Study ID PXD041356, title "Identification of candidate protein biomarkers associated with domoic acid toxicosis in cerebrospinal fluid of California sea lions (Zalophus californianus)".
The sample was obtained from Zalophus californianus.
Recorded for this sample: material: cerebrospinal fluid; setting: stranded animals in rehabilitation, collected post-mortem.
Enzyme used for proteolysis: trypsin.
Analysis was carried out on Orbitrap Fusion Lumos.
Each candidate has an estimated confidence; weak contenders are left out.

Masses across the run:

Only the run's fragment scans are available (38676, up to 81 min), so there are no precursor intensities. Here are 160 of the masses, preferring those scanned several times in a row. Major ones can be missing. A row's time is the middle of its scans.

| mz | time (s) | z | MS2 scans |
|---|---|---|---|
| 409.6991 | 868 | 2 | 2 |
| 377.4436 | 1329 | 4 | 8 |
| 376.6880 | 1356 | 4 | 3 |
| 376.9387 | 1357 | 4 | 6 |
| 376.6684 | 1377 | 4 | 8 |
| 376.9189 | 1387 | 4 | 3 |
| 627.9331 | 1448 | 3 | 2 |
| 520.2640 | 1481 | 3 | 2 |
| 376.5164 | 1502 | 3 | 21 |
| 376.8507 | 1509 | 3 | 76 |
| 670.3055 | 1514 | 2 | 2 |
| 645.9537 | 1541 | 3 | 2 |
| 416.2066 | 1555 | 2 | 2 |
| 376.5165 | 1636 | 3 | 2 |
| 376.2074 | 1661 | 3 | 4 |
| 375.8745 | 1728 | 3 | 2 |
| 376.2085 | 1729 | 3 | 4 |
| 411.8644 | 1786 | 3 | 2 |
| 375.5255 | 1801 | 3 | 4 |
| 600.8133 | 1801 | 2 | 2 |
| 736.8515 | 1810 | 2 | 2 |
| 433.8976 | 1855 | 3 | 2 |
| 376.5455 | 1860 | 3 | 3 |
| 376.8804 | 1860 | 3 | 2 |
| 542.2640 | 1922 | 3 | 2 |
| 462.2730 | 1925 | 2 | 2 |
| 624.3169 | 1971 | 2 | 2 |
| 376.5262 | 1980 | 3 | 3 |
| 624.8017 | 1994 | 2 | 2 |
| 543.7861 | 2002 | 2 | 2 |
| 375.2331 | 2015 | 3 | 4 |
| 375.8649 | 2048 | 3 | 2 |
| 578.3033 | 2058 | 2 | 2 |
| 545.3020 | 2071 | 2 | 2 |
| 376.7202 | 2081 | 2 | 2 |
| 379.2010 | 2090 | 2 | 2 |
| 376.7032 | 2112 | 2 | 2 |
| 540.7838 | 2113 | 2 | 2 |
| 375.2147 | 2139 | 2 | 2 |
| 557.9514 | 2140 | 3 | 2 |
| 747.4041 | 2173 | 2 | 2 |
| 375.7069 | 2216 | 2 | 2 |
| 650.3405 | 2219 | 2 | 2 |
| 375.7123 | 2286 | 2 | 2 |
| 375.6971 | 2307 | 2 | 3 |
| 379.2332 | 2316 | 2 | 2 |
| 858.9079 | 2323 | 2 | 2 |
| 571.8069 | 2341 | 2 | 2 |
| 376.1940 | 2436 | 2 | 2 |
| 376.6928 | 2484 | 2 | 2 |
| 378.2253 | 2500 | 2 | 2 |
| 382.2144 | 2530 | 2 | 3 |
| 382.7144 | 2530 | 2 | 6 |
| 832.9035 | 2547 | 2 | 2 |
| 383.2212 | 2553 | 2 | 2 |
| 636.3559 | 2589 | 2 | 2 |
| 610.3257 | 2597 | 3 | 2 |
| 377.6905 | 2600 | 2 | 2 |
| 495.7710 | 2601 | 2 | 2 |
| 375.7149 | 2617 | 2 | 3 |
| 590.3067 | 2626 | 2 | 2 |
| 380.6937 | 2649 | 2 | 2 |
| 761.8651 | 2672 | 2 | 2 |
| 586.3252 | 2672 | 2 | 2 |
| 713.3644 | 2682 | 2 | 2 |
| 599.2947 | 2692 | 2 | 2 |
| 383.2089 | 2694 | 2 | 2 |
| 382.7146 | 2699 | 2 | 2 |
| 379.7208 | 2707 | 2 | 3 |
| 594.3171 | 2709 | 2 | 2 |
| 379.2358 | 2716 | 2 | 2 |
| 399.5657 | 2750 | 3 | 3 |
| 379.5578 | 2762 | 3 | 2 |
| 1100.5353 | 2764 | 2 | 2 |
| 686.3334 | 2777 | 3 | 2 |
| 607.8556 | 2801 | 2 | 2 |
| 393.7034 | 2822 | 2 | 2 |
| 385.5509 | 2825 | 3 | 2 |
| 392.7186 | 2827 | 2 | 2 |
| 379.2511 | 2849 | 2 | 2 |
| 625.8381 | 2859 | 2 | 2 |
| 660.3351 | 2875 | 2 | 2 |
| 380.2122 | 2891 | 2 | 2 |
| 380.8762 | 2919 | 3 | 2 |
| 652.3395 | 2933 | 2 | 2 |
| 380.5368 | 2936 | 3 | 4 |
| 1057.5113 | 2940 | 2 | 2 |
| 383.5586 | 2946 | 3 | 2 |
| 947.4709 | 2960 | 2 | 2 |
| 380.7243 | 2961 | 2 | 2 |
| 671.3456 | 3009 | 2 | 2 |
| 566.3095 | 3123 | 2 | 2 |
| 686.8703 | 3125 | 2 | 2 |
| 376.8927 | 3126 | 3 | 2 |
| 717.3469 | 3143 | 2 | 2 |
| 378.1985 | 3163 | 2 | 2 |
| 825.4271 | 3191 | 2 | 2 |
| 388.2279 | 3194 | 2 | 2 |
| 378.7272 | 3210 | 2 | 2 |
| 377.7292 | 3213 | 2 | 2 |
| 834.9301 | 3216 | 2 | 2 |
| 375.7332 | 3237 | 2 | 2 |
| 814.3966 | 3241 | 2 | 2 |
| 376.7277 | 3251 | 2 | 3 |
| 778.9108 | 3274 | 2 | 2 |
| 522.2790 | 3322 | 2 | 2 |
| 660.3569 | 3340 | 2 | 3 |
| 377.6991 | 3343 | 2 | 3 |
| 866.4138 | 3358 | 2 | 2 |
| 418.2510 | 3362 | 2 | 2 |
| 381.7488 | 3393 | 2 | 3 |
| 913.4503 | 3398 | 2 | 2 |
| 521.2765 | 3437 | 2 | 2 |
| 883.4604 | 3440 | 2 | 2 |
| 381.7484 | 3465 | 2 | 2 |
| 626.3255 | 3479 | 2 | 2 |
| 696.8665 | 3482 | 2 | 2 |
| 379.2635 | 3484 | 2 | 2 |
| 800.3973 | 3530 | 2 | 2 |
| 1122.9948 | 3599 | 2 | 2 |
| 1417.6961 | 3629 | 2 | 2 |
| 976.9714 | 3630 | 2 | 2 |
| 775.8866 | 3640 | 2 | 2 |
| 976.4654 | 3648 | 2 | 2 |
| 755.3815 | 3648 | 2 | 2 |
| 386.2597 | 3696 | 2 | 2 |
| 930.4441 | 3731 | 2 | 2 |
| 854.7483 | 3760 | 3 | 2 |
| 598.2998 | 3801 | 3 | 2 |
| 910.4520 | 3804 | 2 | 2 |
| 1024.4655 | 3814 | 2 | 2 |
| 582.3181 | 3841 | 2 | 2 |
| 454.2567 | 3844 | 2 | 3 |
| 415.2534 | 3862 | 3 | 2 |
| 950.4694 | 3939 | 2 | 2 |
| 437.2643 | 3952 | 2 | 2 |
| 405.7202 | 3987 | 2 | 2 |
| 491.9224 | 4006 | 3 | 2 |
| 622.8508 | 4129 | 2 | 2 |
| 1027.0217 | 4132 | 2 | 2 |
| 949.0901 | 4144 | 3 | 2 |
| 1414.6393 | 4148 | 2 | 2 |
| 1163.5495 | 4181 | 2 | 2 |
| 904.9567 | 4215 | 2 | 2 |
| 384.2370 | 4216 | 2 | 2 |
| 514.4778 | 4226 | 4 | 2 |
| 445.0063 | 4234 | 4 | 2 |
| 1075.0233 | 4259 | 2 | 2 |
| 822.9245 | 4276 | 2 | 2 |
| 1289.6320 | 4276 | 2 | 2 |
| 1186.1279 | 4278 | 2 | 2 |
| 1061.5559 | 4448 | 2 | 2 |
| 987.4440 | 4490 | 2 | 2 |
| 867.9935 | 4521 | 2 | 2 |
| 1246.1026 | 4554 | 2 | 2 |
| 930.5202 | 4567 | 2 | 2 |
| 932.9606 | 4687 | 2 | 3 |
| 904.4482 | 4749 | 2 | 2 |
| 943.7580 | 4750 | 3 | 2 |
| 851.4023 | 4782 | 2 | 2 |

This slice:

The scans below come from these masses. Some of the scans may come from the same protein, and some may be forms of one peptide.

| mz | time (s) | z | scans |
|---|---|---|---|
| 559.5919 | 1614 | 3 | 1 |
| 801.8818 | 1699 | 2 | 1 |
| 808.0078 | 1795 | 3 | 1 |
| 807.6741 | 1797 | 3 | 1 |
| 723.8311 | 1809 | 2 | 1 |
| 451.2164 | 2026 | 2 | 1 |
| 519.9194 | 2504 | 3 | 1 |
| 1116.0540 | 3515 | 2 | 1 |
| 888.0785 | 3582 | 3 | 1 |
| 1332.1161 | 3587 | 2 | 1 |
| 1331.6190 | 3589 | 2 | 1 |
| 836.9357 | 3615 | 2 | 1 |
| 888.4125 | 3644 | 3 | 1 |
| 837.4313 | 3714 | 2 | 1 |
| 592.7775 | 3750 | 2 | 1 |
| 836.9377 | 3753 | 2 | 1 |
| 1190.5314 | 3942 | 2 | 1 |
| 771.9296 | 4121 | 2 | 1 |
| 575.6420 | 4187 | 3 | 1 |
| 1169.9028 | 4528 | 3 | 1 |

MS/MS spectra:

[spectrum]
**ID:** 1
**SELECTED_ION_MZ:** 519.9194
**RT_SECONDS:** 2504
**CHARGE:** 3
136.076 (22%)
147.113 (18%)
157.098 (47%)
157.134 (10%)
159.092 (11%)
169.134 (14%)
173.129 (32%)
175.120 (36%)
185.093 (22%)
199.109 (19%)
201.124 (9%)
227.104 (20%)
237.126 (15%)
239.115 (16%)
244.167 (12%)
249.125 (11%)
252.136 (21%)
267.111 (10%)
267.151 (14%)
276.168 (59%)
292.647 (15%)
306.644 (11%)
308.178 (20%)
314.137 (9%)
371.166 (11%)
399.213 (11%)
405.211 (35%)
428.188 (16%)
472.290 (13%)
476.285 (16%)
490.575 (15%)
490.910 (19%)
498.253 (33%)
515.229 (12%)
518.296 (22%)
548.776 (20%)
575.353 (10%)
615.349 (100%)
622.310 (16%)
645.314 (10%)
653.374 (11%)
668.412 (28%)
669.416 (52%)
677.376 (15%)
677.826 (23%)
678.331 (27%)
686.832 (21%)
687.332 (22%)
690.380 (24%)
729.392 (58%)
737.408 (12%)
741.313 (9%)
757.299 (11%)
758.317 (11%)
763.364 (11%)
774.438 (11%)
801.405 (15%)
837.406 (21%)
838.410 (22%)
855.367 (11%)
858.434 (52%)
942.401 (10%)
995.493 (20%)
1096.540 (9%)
Interpretation: no reliable match
A peptide near this m/z would explain some peaks: SPEFTHENPLETR (3+), giving 175.120 (y1), 185.093 (b2), 276.168 (y2), 314.137 (b3), 405.211 (y3), 518.296 (y4), 615.349 (y5), 729.392 (y6), 858.434 (y7), 942.401 (b8), 995.493 (y8), 1096.540 (y9)

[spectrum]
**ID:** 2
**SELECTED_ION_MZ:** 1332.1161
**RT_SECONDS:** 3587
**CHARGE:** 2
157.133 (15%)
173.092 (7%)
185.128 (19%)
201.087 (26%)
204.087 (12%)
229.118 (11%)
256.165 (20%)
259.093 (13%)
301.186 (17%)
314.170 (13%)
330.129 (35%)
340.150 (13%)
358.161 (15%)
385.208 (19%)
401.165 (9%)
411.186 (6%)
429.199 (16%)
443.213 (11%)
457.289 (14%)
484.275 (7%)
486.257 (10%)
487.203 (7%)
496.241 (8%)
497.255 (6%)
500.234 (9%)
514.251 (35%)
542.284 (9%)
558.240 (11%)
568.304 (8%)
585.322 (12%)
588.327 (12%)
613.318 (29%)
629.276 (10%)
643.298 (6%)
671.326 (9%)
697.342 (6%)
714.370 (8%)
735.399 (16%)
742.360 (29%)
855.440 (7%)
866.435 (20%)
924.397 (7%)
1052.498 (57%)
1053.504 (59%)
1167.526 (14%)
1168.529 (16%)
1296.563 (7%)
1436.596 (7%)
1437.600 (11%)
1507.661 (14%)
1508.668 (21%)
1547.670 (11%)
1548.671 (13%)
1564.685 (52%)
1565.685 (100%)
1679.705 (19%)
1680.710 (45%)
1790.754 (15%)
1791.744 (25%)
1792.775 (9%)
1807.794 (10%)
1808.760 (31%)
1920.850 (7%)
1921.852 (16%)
Interpretation: ALAEEVEIQDGPNEDGEMFMRPGK via the M+1 peak, 99%
From: Cytochrome c1, heme protein, mitochondrial (LOC113926313, A0A6J2DK02)
Ions assigned: 1565.685 (y14 M+1), 1053.504 (y9 M+1), 1052.498 (y9), 1564.685 (y14), 1680.710 (y15 M+1), 514.251 (b5), 330.129 (int AEE), 613.318 (b6), 742.360 (b7), 201.087 (int AE), 1791.744 (y16-NH3 M+1), 1508.668 (y13 M+1), 866.435 (y7), 256.165 (b3), 185.128 (b2), 1679.705 (y15), 385.208 (b4), 301.186 (y3), 1921.852 (y17 M+1), 429.199 (int AEEV), 1168.529 (y10 M+1), 735.399 (y6), 1790.754 (y16-NH3), 157.133 (a2), 358.161 (int EEV), 1167.526 (y10), 1507.661 (y13), 457.289 (y4), 259.093 (int EE), 1548.671 (y14-NH3 M+1), 314.170 (int LAE), 340.150 (int EEV-H2O), 588.327 (y5), 585.322 (a6), 443.213 (int LAEE), 229.118 (int EV), 1547.670 (y14-NH3), 486.257 (a5), 496.241 (b5-H2O), 714.370 (a7), 855.440 (b8), 173.092 (int AE-CO), 1920.850 (y17), 1296.563 (y11), 487.203 (int EEVE)

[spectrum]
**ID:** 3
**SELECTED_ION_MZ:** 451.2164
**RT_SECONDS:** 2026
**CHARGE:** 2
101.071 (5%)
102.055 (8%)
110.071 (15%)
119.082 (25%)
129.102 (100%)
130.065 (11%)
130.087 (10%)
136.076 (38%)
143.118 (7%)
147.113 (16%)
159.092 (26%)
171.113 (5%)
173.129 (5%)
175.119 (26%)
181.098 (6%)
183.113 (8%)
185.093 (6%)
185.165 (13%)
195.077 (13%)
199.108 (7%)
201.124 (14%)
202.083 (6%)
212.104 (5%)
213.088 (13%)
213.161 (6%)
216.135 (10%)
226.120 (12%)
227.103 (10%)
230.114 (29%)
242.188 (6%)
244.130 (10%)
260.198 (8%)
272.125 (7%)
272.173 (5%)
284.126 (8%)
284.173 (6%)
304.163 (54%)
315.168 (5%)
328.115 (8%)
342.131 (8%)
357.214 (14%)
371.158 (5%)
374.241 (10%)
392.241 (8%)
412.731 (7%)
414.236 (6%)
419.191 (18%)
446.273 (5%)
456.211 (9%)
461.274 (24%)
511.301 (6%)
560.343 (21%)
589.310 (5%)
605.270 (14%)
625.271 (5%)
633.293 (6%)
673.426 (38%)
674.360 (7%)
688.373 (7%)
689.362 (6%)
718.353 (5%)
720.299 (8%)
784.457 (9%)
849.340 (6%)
Interpretation: unassigned
A peptide near this m/z would explain some peaks: IKDPDASKPEDWDER (4+), giving 175.119 (y1), 242.188 (b2), 304.163 (y2), 357.214 (b3), 419.191 (y3), 605.270 (y4), 720.299 (y5), 849.340 (y6)

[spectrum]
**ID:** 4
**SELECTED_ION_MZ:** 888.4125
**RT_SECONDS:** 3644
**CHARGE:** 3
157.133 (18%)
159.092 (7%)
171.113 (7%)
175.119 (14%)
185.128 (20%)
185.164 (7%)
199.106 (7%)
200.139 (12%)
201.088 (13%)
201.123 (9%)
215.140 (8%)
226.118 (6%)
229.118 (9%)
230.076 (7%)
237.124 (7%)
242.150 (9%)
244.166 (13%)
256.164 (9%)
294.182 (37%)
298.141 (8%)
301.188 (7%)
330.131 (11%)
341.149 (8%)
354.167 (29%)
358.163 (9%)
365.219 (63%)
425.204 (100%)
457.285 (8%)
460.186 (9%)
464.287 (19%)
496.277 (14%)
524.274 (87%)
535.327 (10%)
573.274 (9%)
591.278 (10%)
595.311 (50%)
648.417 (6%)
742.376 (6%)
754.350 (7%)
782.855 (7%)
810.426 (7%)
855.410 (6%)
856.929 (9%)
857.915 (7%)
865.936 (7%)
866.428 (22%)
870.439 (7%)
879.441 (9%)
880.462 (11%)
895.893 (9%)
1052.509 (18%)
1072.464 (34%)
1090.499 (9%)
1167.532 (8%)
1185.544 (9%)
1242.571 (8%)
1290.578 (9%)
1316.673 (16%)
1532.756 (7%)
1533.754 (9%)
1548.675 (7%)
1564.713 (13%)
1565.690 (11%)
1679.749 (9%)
Interpretation: ALAEEVEIQDGPNEDGEMFMRPGK via the M+1 peak, 90%
From: Cytochrome c1, heme protein, mitochondrial (LOC113926313, A0A6J2DK02)
Ions assigned: 425.204 (y7-NH3(2+)), 595.311 (b6-H2O), 866.428 (y7), 185.128 (b2), 157.133 (a2), 1052.509 (y9), 1564.713 (y14), 330.131 (int AEE), 358.163 (int EEV), 256.164 (b3), 895.893 (y16-NH3(2+)), 1679.749 (y15), 1167.532 (y10), 457.285 (y4), 341.149 (int PNE), 782.855 (y14(2+)), 754.350 (y13(2+)), 301.188 (y3), 742.376 (b7)

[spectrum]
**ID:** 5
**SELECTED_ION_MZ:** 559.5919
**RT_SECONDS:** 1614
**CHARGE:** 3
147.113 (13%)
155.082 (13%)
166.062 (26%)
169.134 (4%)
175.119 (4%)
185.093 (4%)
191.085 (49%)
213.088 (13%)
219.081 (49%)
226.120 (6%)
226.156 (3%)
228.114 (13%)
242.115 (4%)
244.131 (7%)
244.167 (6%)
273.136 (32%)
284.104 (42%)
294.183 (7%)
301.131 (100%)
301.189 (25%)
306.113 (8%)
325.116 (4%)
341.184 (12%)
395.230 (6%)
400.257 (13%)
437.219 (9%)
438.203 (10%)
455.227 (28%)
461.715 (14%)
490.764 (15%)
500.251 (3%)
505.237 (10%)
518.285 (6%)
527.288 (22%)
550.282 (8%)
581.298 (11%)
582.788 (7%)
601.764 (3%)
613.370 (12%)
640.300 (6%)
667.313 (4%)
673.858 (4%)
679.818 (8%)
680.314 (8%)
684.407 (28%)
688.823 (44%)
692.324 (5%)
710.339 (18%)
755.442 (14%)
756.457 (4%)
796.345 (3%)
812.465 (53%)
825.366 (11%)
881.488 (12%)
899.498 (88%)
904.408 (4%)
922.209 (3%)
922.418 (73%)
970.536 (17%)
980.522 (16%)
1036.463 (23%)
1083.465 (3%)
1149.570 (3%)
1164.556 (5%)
Interpretation: YHPDKNPDEGETFK, 99%
From: DnaJ homolog subfamily A member 4 (DNAJA4, A0A6J2B5F6)
Ions assigned: 301.131 (b2), 922.418 (y8), 688.823 (y12(2+)), 273.136 (a2), 455.227 (int PDKN), 1036.463 (y9), 710.339 (y6), 461.715 (y8(2+)), 147.113 (y1), 341.184 (int PDK), 581.298 (y5), 825.366 (y7), 505.237 (y13(3+)), 680.314 (y12-NH3(2+)), 679.818 (y12-H2O(2+)), 582.788 (y10(2+)), 294.183 (y2), 395.230 (y3), 640.300 (y11(2+)), 692.324 (y6-H2O), 1164.556 (y10), 667.313 (int PDKNPD), 904.408 (y8-H2O)

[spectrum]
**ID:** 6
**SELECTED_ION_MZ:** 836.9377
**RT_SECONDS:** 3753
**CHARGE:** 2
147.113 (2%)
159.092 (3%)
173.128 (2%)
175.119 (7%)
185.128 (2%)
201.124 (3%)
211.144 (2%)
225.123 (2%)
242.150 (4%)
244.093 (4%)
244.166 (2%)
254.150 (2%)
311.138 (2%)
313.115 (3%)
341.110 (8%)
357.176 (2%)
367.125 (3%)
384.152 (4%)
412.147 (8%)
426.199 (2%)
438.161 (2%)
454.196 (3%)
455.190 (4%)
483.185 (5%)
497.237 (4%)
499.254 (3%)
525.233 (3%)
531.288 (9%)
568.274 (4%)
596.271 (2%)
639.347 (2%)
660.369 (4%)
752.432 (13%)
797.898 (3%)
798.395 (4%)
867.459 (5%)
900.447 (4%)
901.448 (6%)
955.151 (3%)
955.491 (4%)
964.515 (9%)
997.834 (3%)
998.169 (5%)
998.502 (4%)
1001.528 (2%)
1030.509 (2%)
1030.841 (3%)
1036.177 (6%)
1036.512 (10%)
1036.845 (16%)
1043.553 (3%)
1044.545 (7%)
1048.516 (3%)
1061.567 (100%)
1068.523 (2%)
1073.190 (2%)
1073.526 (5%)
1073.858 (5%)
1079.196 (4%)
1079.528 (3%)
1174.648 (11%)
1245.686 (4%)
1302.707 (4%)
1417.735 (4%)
Interpretation: AANNGALPPDLSYITR, 99%
From: Cytochrome c1, heme protein, mitochondrial (LOC113926313, A0A6J2DK02)
Ions assigned: 1061.567 (y9), 752.432 (y6), 1174.648 (y10), 964.515 (y8), 531.288 (y9(2+)), 175.119 (y1), 1044.545 (y9-NH3), 867.459 (y7), 1302.707 (y12), 242.150 (int GAL), 1245.686 (y11), 1043.553 (y9-H2O), 201.124 (int LS), 639.347 (y5), 173.128 (int LS-CO), 185.128 (int AL), 211.144 (int LP)

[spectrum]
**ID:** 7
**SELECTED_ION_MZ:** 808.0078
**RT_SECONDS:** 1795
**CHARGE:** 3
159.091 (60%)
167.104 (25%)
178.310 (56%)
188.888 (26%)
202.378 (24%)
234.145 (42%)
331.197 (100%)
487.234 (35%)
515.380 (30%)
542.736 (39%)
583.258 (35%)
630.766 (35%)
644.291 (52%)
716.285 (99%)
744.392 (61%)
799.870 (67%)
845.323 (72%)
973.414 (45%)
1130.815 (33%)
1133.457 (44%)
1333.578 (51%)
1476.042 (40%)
Interpretation: RAEEDDEKEWGDDEEEQPSK via the M+1 peak, 90%
From: Spliceosome associated factor 3, U4/U6 recycling protein (SART3, A0A6J2BL85)
Ions assigned: 331.197 (y3), 716.285 (b6), 845.323 (b7), 159.091 (imm. W), 973.414 (b8), 1133.457 (y10), 234.145 (y2), 542.736 (b9-H2O(2+))

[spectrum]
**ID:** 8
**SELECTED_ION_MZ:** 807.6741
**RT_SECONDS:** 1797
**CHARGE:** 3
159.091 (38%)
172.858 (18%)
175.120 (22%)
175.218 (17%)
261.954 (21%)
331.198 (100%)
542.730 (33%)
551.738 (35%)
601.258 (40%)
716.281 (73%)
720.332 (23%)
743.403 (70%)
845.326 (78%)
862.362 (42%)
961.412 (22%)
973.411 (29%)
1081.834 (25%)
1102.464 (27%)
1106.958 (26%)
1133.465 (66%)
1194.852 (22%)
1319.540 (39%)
Interpretation: RAEEDDEKEWGDDEEEQPSK, 90%
From: Spliceosome associated factor 3, U4/U6 recycling protein (SART3, A0A6J2BL85)
Ions assigned: 331.198 (y3), 845.326 (b7), 716.281 (b6), 1133.465 (y10), 601.258 (b5), 1319.540 (y11), 159.091 (imm. W), 551.738 (b9(2+)), 542.730 (b9-H2O(2+)), 1102.464 (b9), 961.412 (y8)

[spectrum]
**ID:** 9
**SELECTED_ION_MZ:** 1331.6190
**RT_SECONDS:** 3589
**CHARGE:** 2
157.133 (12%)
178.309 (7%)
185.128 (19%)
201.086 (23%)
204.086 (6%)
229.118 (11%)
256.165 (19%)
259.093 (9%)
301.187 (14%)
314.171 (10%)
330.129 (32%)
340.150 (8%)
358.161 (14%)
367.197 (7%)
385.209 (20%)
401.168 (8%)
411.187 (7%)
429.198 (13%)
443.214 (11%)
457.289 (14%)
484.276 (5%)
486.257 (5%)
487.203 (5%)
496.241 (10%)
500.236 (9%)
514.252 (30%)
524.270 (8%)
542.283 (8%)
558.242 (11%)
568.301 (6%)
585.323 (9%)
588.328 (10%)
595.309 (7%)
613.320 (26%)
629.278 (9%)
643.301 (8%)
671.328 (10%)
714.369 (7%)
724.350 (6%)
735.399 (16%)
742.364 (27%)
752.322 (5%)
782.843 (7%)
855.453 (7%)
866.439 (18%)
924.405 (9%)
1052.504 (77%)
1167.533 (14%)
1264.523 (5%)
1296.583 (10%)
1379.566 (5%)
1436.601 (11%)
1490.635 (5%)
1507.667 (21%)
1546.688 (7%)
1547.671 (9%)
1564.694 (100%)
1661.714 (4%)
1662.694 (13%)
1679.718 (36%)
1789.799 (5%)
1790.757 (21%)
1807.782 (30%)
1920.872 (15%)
Interpretation: ALAEEVEIQDGPNEDGEMFMRPGK, 99%
From: Cytochrome c1, heme protein, mitochondrial (LOC113926313, A0A6J2DK02)
Ions assigned: 1564.694 (y14), 1052.504 (y9), 1679.718 (y15), 330.129 (int AEE), 1807.782 (y16), 514.252 (b5), 742.364 (b7), 613.320 (b6), 201.086 (int AE), 1507.667 (y13), 1790.757 (y16-NH3), 385.209 (b4), 185.128 (b2), 256.165 (b3), 866.439 (y7), 735.399 (y6), 1920.872 (y17), 358.161 (int EEV), 457.289 (y4), 1167.533 (y10), 301.187 (y3), 429.198 (int AEEV), 1662.694 (y15-NH3), 157.133 (a2), 443.214 (int LAEE), 229.118 (int EV), 1296.583 (y11), 588.328 (y5), 314.171 (int LAE), 496.241 (b5-H2O), 1547.671 (y14-NH3), 259.093 (int EE), 585.323 (a6), 340.150 (int EEV-H2O), 855.453 (b8), 1546.688 (y14-H2O), 367.197 (b4-H2O), 782.843 (y14(2+)), 595.309 (b6-H2O), 714.369 (a7), 724.350 (b7-H2O), 486.257 (a5), 1490.635 (y13-NH3), 487.203 (int EEVE), 1661.714 (y15-H2O)

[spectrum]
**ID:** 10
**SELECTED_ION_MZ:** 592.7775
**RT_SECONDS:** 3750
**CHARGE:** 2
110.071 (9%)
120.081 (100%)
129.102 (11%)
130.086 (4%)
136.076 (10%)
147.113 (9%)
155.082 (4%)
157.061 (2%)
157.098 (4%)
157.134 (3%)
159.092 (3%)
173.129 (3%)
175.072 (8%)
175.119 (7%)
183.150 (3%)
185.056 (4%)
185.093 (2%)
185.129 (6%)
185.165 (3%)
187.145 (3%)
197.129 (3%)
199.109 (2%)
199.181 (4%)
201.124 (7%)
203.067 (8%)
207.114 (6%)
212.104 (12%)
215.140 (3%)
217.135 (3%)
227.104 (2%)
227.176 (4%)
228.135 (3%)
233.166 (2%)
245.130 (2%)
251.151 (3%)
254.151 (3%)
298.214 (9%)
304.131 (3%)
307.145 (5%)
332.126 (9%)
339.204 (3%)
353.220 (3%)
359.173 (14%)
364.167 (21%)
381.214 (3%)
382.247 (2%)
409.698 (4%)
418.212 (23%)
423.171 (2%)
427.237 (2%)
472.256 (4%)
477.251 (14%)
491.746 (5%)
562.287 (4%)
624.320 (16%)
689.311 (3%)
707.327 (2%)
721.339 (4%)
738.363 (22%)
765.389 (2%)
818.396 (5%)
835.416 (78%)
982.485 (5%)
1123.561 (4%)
Interpretation: DSFPNFLGC[+57.0215]K, 99%
From: NADH dehydrogenase [ubiquinone] 1 beta subcomplex subunit 7 (NDUFB7, A0A6J2C7Y2)
Ions assigned: 120.081 (imm. F), 835.416 (y7), 418.212 (y7(2+)), 738.363 (y6), 364.167 (y3), 624.320 (y5), 477.251 (y4), 359.173 (int FPN), 212.104 (int PN), 129.102 (y1-H2O), 147.113 (y1), 332.126 (b3-H2O), 175.072 (a2), 203.067 (b2), 307.145 (y2), 982.485 (y8), 818.396 (y7-NH3), 491.746 (y8(2+)), 130.086 (y1-NH3), 409.698 (y7-NH3(2+)), 472.256 (int PNFL), 721.339 (y6-NH3), 185.056 (b2-H2O), 217.135 (int FP-CO), 689.311 (int PNFLGC[+57.0215]), 245.130 (int FP)

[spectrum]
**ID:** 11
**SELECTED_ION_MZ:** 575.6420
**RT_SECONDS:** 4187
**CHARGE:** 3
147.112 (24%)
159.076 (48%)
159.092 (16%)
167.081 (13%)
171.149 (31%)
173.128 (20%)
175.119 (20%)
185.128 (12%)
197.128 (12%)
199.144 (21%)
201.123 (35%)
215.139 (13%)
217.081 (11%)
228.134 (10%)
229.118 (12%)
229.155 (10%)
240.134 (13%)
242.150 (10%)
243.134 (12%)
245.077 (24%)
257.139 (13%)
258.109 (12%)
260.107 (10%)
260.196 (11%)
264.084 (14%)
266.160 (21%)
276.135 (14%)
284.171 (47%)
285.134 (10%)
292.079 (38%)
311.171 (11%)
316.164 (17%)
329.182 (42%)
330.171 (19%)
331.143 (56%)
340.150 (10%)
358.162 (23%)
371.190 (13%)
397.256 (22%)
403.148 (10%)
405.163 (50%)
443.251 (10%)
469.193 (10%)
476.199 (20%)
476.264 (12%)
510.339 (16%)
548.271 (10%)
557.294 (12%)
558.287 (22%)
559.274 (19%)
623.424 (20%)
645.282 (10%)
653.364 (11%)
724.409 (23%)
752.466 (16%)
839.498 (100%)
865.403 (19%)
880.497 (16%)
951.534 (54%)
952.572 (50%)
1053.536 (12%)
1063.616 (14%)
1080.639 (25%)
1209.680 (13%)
Interpretation: SAEDLEQISELLIHK, 99%
From: VPS10 domain-containing receptor SorCS1 (SORCS1, A0A6J2DEM9)
Ions assigned: 839.498 (y7), 159.076 (b2), 284.171 (y2), 329.182 (int QIS), 1080.639 (y9), 147.112 (y1), 358.162 (int EDL), 397.256 (y3), 266.160 (y2-H2O), 623.424 (y5), 510.339 (y4), 752.466 (y6), 1063.616 (y9-NH3), 371.190 (int LEQ), 1209.680 (y10), 311.171 (int QIS-H2O), 443.251 (int ISEL), 340.150 (int EDL-H2O), 403.148 (b4)

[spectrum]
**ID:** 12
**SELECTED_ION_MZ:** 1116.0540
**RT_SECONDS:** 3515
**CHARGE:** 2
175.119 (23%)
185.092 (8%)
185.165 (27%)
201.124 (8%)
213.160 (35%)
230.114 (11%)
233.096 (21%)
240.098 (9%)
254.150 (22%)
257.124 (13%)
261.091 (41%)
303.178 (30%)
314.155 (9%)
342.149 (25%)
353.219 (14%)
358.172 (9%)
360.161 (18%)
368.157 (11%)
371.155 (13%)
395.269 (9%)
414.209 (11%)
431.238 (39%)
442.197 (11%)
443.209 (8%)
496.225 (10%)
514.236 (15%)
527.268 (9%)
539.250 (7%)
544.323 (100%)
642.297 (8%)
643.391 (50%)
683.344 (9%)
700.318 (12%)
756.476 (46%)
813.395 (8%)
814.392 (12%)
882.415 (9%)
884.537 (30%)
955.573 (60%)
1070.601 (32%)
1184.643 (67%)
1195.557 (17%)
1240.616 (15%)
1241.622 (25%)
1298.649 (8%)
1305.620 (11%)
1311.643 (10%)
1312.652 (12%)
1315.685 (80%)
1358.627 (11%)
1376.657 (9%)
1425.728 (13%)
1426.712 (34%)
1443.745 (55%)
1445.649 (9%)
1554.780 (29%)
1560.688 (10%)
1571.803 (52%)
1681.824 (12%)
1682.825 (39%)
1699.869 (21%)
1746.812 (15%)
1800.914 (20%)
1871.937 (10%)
Interpretation: EMVATQQQMNDAQLVLQQR, 99%
From: NADH dehydrogenase [ubiquinone] 1 beta subcomplex subunit 7 (NDUFB7, A0A6J2C7Y2)
Ions assigned: 544.323 (y4), 1315.685 (y11), 1184.643 (y10), 955.573 (y8), 1443.745 (y12), 1571.803 (y13), 643.391 (y5), 756.476 (y6), 261.091 (b2), 1682.825 (y14-NH3), 431.238 (y3), 213.160 (int LV), 1426.712 (y12-NH3), 1070.601 (y9), 884.537 (y7), 303.178 (y2), 1554.780 (y13-NH3), 185.165 (int LV-CO), 342.149 (b3-H2O), 175.119 (y1), 1699.869 (y14), 233.096 (a2), 1800.914 (y15), 360.161 (b3), 514.236 (b5-H2O), 257.124 (int QQ), 1425.728 (y12-H2O), 230.114 (int TQ), 414.209 (y3-NH3), 1871.937 (y16), 358.172 (int TQQ), 642.297 (b6-H2O), 1298.649 (y11-NH3)

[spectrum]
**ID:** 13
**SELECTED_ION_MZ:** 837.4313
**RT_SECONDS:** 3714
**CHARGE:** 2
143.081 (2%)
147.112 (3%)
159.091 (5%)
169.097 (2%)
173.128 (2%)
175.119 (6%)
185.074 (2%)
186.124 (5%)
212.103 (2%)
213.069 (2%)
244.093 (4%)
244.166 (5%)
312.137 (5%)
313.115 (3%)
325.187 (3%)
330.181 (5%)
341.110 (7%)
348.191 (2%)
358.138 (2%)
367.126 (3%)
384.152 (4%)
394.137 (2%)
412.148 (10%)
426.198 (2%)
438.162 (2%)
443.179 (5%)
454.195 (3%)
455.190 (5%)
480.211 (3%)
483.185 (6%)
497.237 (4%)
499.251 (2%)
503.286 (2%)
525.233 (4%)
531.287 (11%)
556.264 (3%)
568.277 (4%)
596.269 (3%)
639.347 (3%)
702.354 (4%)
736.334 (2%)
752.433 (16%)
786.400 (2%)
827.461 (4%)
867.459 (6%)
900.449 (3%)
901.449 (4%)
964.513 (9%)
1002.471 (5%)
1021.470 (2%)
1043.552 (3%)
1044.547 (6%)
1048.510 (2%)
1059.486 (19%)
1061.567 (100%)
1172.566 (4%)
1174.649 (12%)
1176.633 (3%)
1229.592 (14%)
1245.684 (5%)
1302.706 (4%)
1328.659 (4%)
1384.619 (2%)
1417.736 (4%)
Relative to scan 6, the neutral mass is about 0.99 Da heavier. The peaks in common include scan 6's y6, y7, y8, y9, y9(2+), y10, y11 and y12.
Interpretation: AANN[+0.9840]GALPPDLSYITR, 90%; else AAN[+0.9840]NGALPPDLSYITR, 5%
From: Cytochrome c1, heme protein, mitochondrial (LOC113926313, A0A6J2DK02)
Ions assigned for the first candidate: 1061.567 (y9), 752.433 (y6), 1174.649 (y10), 531.287 (y9(2+)), 412.148 (b5-NH3), 964.513 (y8), 1044.547 (y9-NH3), 867.459 (y7), 483.185 (b6-NH3), 175.119 (y1), 1245.684 (y11), 244.093 (int N[+0.9840]GA), 1302.706 (y12), 1417.736 (y13), 1043.552 (y9-H2O), 639.347 (y5), 596.269 (b7-NH3), 358.138 (int ANN[+0.9840]G), 143.081 (b2)

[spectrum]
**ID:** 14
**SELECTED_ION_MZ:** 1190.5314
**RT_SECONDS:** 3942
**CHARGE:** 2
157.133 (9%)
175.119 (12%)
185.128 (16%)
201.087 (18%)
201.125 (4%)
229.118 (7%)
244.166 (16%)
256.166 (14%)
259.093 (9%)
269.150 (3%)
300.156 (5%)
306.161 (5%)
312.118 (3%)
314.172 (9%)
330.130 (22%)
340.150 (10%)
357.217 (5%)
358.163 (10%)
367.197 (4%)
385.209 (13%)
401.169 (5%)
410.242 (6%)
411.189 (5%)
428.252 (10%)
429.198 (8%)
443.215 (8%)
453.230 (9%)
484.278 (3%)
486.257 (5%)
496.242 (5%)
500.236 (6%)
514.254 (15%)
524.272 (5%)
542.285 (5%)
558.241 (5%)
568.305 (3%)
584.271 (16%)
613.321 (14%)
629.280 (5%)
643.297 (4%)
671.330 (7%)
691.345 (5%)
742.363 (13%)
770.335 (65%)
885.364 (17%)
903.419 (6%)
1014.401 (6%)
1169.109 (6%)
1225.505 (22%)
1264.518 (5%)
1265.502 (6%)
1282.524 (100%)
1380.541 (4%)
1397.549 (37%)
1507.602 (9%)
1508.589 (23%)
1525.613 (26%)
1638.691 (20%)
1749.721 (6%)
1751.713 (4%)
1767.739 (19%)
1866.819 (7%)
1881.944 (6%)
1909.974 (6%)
Compared with scan 9, this peptide measures about 282.18 Da lighter. Recurring here: that scan's b2, b3, b4, b5, b6 and b7. Moved by the same mass: that scan's y4 to 175.119 (y1 here), y5 to 306.161 (y2 here), y6 to 453.230 (y3 here), y7 to 584.271 (y4 here), y9 to 770.335 (y6 here).
Interpretation: ALAEEVEIQDGPNEDGEMFMR, 99%
From: Cytochrome c1, heme protein, mitochondrial (LOC113926313, A0A6J2DK02)
Ions assigned: 1282.524 (y11), 770.335 (y6), 1397.549 (y12), 1525.613 (y13), 1508.589 (y13-NH3), 330.130 (int AEE), 1225.505 (y10), 1638.691 (y14), 1767.739 (y15), 201.087 (int AE), 885.364 (y7), 185.128 (b2), 584.271 (y4), 514.254 (b5), 256.166 (b3), 613.321 (b6), 385.209 (b4), 742.363 (b7), 175.119 (y1), 358.163 (int EEV), 340.150 (int EEV-H2O), 453.230 (y3), 259.093 (int EE), 157.133 (a2), 314.172 (int LAE), 1507.602 (y13-H2O), 429.198 (int AEEV), 443.215 (int LAEE), 1866.819 (y16), 229.118 (int EV), 1265.502 (y11-NH3), 1014.401 (y8), 1749.721 (y15-H2O), 1264.518 (y11-H2O), 306.161 (y2), 486.257 (a5), 496.242 (b5-H2O), 357.217 (a4), 201.125 (int EV-CO), 367.197 (b4-H2O), 312.118 (int AEE-H2O)

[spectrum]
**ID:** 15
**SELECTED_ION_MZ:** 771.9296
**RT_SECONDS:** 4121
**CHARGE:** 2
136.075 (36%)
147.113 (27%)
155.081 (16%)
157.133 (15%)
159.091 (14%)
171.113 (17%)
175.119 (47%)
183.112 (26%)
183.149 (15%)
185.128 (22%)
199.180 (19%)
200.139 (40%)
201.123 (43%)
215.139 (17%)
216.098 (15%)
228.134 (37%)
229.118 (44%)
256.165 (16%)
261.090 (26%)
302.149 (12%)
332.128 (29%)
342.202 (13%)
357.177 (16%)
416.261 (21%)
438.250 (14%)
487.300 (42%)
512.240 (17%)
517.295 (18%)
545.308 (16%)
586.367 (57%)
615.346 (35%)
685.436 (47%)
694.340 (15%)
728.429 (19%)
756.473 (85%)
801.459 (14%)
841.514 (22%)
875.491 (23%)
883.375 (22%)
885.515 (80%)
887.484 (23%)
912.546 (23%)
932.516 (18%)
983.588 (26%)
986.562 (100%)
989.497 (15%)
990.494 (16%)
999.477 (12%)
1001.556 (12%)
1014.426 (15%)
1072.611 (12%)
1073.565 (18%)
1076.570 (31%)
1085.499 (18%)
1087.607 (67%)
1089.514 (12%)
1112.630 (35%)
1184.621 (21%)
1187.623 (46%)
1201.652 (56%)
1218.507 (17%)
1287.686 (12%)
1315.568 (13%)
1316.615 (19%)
Interpretation: LDLNTTEAVVAGIAR, 99%
From: Trifunctional purine biosynthetic protein adenosine-3 (GART, A0A6J2CGI9)
Ions assigned: 986.562 (y10), 756.473 (y8), 885.515 (y9), 1087.607 (y11), 586.367 (y6), 1201.652 (y12), 175.119 (y1), 685.436 (y7), 229.118 (b2), 201.123 (a2), 487.300 (y5), 200.139 (int LN-CO), 228.134 (int LN), 185.128 (int IA), 416.261 (y4), 1184.621 (b12), 171.113 (int AV), 216.098 (int NT), 157.133 (int IA-CO), 342.202 (b3)

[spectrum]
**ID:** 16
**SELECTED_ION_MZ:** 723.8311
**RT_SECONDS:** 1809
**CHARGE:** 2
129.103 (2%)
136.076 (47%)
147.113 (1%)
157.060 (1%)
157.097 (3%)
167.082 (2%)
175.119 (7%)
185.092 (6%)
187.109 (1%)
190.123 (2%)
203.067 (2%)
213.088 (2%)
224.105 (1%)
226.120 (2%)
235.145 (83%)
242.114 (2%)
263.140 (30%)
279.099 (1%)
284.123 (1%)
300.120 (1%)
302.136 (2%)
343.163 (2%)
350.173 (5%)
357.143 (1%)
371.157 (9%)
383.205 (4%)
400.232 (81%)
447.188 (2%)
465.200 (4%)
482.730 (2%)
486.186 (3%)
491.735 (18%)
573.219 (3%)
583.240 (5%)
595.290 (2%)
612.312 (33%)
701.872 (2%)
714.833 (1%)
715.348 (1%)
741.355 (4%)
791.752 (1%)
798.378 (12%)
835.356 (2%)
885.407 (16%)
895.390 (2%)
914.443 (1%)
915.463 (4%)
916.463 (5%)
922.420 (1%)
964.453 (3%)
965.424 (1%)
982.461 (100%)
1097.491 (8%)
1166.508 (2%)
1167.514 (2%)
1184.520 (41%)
Interpretation: YVSDPSGEPDPQR, 99%
From: NADH dehydrogenase [ubiquinone] 1 beta subcomplex subunit 7 (NDUFB7, A0A6J2C7Y2)
Ions assigned: 982.461 (y9), 235.145 (a2), 400.232 (y3), 136.076 (imm. Y), 1184.520 (y11), 612.312 (y5), 263.140 (b2), 491.735 (y9(2+)), 885.407 (y8), 798.378 (y7), 371.157 (int PSGE), 1097.491 (y10), 175.119 (y1), 185.092 (int PS), 583.240 (int PSGEPD), 350.173 (b3), 383.205 (y3-NH3), 465.200 (b4), 741.355 (y6), 964.453 (y9-H2O), 157.097 (int PS-CO), 595.290 (y5-NH3), 167.082 (int PS-H2O), 447.188 (b4-H2O), 302.136 (int VSD), 1167.514 (y11-H2O M+1), 482.730 (y9-H2O(2+)), 226.120 (int PQ), 1166.508 (y11-H2O), 835.356 (b8), 213.088 (int DP), 203.067 (int SD), 242.114 (int PSG), 187.109 (int VS), 300.120 (int SDP), 284.123 (int GEP), 714.833 (parent-H2O(2+)), 357.143 (int DPSG), 224.105 (int PSG-H2O)

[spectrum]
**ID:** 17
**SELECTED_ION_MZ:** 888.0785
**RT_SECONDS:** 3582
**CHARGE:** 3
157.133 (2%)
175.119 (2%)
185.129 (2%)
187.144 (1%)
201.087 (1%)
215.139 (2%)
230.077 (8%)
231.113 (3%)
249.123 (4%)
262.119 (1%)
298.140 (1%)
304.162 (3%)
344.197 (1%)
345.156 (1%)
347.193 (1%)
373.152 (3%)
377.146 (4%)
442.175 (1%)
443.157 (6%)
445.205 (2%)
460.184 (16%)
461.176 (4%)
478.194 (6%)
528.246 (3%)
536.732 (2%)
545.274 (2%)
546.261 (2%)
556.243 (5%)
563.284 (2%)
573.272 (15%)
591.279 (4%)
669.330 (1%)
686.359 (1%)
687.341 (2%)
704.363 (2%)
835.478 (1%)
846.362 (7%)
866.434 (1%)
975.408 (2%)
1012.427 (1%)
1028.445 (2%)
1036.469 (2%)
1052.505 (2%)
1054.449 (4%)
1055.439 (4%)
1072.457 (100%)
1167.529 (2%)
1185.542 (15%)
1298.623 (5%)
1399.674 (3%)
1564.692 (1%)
The same neutral mass as scan 9, in a different charge state and at about the same time. Recurring here: that scan's b2, y7, y9, y10 and y14.
Interpretation: ALAEEVEIQDGPNEDGEMFMRPGK, 60%
From: Cytochrome c1, heme protein, mitochondrial (LOC113926313, A0A6J2DK02), if the peptide is right
Ions assigned: 157.133 (a2), 1052.505 (y9), 185.129 (b2), 1167.529 (y10), 866.434 (y7), 1564.692 (y14)

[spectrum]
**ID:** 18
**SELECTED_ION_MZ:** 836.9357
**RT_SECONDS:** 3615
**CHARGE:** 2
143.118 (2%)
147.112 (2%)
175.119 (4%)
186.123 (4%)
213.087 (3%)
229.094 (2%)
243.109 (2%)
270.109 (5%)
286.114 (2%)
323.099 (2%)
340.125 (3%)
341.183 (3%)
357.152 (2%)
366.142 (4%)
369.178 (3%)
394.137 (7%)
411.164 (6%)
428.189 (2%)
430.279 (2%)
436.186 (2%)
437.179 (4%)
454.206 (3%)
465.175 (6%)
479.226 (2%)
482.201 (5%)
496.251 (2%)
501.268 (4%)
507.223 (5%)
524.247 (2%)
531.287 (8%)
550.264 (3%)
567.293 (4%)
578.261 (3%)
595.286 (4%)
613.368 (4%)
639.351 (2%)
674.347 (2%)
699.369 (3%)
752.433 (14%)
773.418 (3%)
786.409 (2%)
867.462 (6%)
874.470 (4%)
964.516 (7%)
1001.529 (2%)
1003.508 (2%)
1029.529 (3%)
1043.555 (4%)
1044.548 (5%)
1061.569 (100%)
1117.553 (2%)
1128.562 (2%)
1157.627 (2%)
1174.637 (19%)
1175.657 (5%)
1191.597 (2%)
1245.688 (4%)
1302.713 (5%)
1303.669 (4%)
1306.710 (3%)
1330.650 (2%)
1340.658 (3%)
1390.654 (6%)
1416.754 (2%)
The same precursor as scan 6, but 2 min earlier. Shared peaks include scan 6's y6, y7, y8, y9, y9(2+), y10, y11 and y12.
Interpretation: AANNGALPPDLSYITR, 99%
From: Cytochrome c1, heme protein, mitochondrial (LOC113926313, A0A6J2DK02)
Ions assigned: 1061.569 (y9), 1174.637 (y10), 752.433 (y6), 531.287 (y9(2+)), 964.516 (y8), 411.164 (b5-NH3), 867.462 (y7), 482.201 (b6-NH3), 1302.713 (y12), 1044.548 (y9-NH3), 1245.688 (y11), 175.119 (y1), 595.286 (b7-NH3), 1043.555 (y9-H2O), 213.087 (int PD), 639.351 (y5), 357.152 (int ANNG), 286.114 (int NNG), 428.189 (b5), 243.109 (int NGA), 1157.627 (y10-NH3), 229.094 (int NN), 1416.754 (y13)

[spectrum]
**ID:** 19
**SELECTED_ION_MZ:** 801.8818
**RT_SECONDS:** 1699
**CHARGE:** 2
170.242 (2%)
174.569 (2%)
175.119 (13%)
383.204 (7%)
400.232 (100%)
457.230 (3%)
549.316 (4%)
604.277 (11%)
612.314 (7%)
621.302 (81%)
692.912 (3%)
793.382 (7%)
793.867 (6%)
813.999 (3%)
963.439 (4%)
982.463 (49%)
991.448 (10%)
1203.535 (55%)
Compared with scan 16, this peptide measures about 156.10 Da heavier. Recurring here: scan 16's y1, y3, y5 and y9. Shifted by that mass: scan 16's b4 to 621.302 (b5 here), b8 to 991.448 (b9 here).
Interpretation: RYVSDPSGEPDPQR, 90%
From: NADH dehydrogenase [ubiquinone] 1 beta subcomplex subunit 7 (NDUFB7, A0A6J2C7Y2)
Ions assigned: 400.232 (y3), 621.302 (b5), 1203.535 (b11), 982.463 (y9), 175.119 (y1), 604.277 (b5-NH3), 991.448 (b9), 612.314 (y5), 383.204 (y3-NH3)

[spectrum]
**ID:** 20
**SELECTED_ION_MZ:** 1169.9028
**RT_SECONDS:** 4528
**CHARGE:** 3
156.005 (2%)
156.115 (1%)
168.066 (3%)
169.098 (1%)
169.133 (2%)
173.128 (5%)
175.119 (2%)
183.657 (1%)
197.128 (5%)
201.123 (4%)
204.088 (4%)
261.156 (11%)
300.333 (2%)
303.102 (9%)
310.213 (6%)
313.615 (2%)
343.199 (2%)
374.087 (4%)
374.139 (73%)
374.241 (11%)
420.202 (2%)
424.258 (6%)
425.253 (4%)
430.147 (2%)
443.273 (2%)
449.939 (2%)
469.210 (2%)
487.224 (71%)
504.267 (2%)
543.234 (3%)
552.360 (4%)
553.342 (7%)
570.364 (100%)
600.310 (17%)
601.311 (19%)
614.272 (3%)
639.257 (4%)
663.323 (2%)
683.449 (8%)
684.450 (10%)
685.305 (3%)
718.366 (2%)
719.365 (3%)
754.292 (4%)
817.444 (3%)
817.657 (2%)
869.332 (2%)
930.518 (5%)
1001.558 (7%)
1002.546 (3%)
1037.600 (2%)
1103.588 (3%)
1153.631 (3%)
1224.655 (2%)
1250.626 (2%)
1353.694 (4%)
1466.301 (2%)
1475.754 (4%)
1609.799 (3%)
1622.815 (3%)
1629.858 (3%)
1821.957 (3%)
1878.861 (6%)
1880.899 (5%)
Interpretation: unidentified

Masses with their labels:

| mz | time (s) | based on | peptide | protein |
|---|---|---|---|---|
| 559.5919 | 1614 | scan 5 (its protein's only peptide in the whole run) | YHPDKNPDEGETFK | DNAJA4 (rests on one peptide) |
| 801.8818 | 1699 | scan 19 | RYVSDPSGEPDPQR | NDUFB7 |
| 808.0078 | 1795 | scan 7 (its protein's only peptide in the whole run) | RAEEDDEKEWGDDEEEQPSK via the M+1 peak | SART3 (rests on one peptide) |
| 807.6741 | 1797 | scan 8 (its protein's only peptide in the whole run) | RAEEDDEKEWGDDEEEQPSK | SART3 (rests on one peptide) |
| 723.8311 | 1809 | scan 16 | YVSDPSGEPDPQR | NDUFB7 |
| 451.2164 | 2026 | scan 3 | unknown | - |
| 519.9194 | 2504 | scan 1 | unknown | - |
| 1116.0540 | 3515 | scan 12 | EMVATQQQMNDAQLVLQQR | NDUFB7 |
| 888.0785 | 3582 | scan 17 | ALAEEVEIQDGPNEDGEMFMRPGK (uncertain) | Cytochrome c1, heme protein, mitochondrial (A0A6J2DK02), if the peptide is right |
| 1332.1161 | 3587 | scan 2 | ALAEEVEIQDGPNEDGEMFMRPGK via the M+1 peak | Cytochrome c1, heme protein, mitochondrial (A0A6J2DK02) |
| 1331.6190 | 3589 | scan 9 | ALAEEVEIQDGPNEDGEMFMRPGK | Cytochrome c1, heme protein, mitochondrial (A0A6J2DK02) |
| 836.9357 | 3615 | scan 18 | AANNGALPPDLSYITR | Cytochrome c1, heme protein, mitochondrial (A0A6J2DK02) |
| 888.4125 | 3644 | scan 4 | ALAEEVEIQDGPNEDGEMFMRPGK via the M+1 peak | Cytochrome c1, heme protein, mitochondrial (A0A6J2DK02) |
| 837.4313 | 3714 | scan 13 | AANN[+0.9840]GALPPDLSYITR (site uncertain) | Cytochrome c1, heme protein, mitochondrial (A0A6J2DK02) |
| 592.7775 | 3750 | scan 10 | DSFPNFLGC[+57.0215]K | NDUFB7 |
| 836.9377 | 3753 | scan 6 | AANNGALPPDLSYITR | Cytochrome c1, heme protein, mitochondrial (A0A6J2DK02) |
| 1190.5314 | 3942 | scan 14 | ALAEEVEIQDGPNEDGEMFMR | Cytochrome c1, heme protein, mitochondrial (A0A6J2DK02) |
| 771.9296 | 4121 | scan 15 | LDLNTTEAVVAGIAR | GART |
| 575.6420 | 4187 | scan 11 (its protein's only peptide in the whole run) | SAEDLEQISELLIHK | SORCS1 (rests on one peptide) |
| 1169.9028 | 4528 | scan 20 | unknown | - |

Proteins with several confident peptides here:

- Scans 2, 4, 6, 9, 13, 14 and 18: 3 peptides of Cytochrome c1, heme protein, mitochondrial (LOC113926313, A0A6J2DK02). These scans cover residues 147-170 and 187-202 of its 325 residues. Scan 17 may belong here too.
- Scans 10, 12, 16 and 19: 4 peptides of NADH dehydrogenase [ubiquinone] 1 beta subcomplex subunit 7 (NDUFB7, A0A6J2C7Y2). These scans cover residues 8-21, 38-56 and 72-81 of its 137 residues.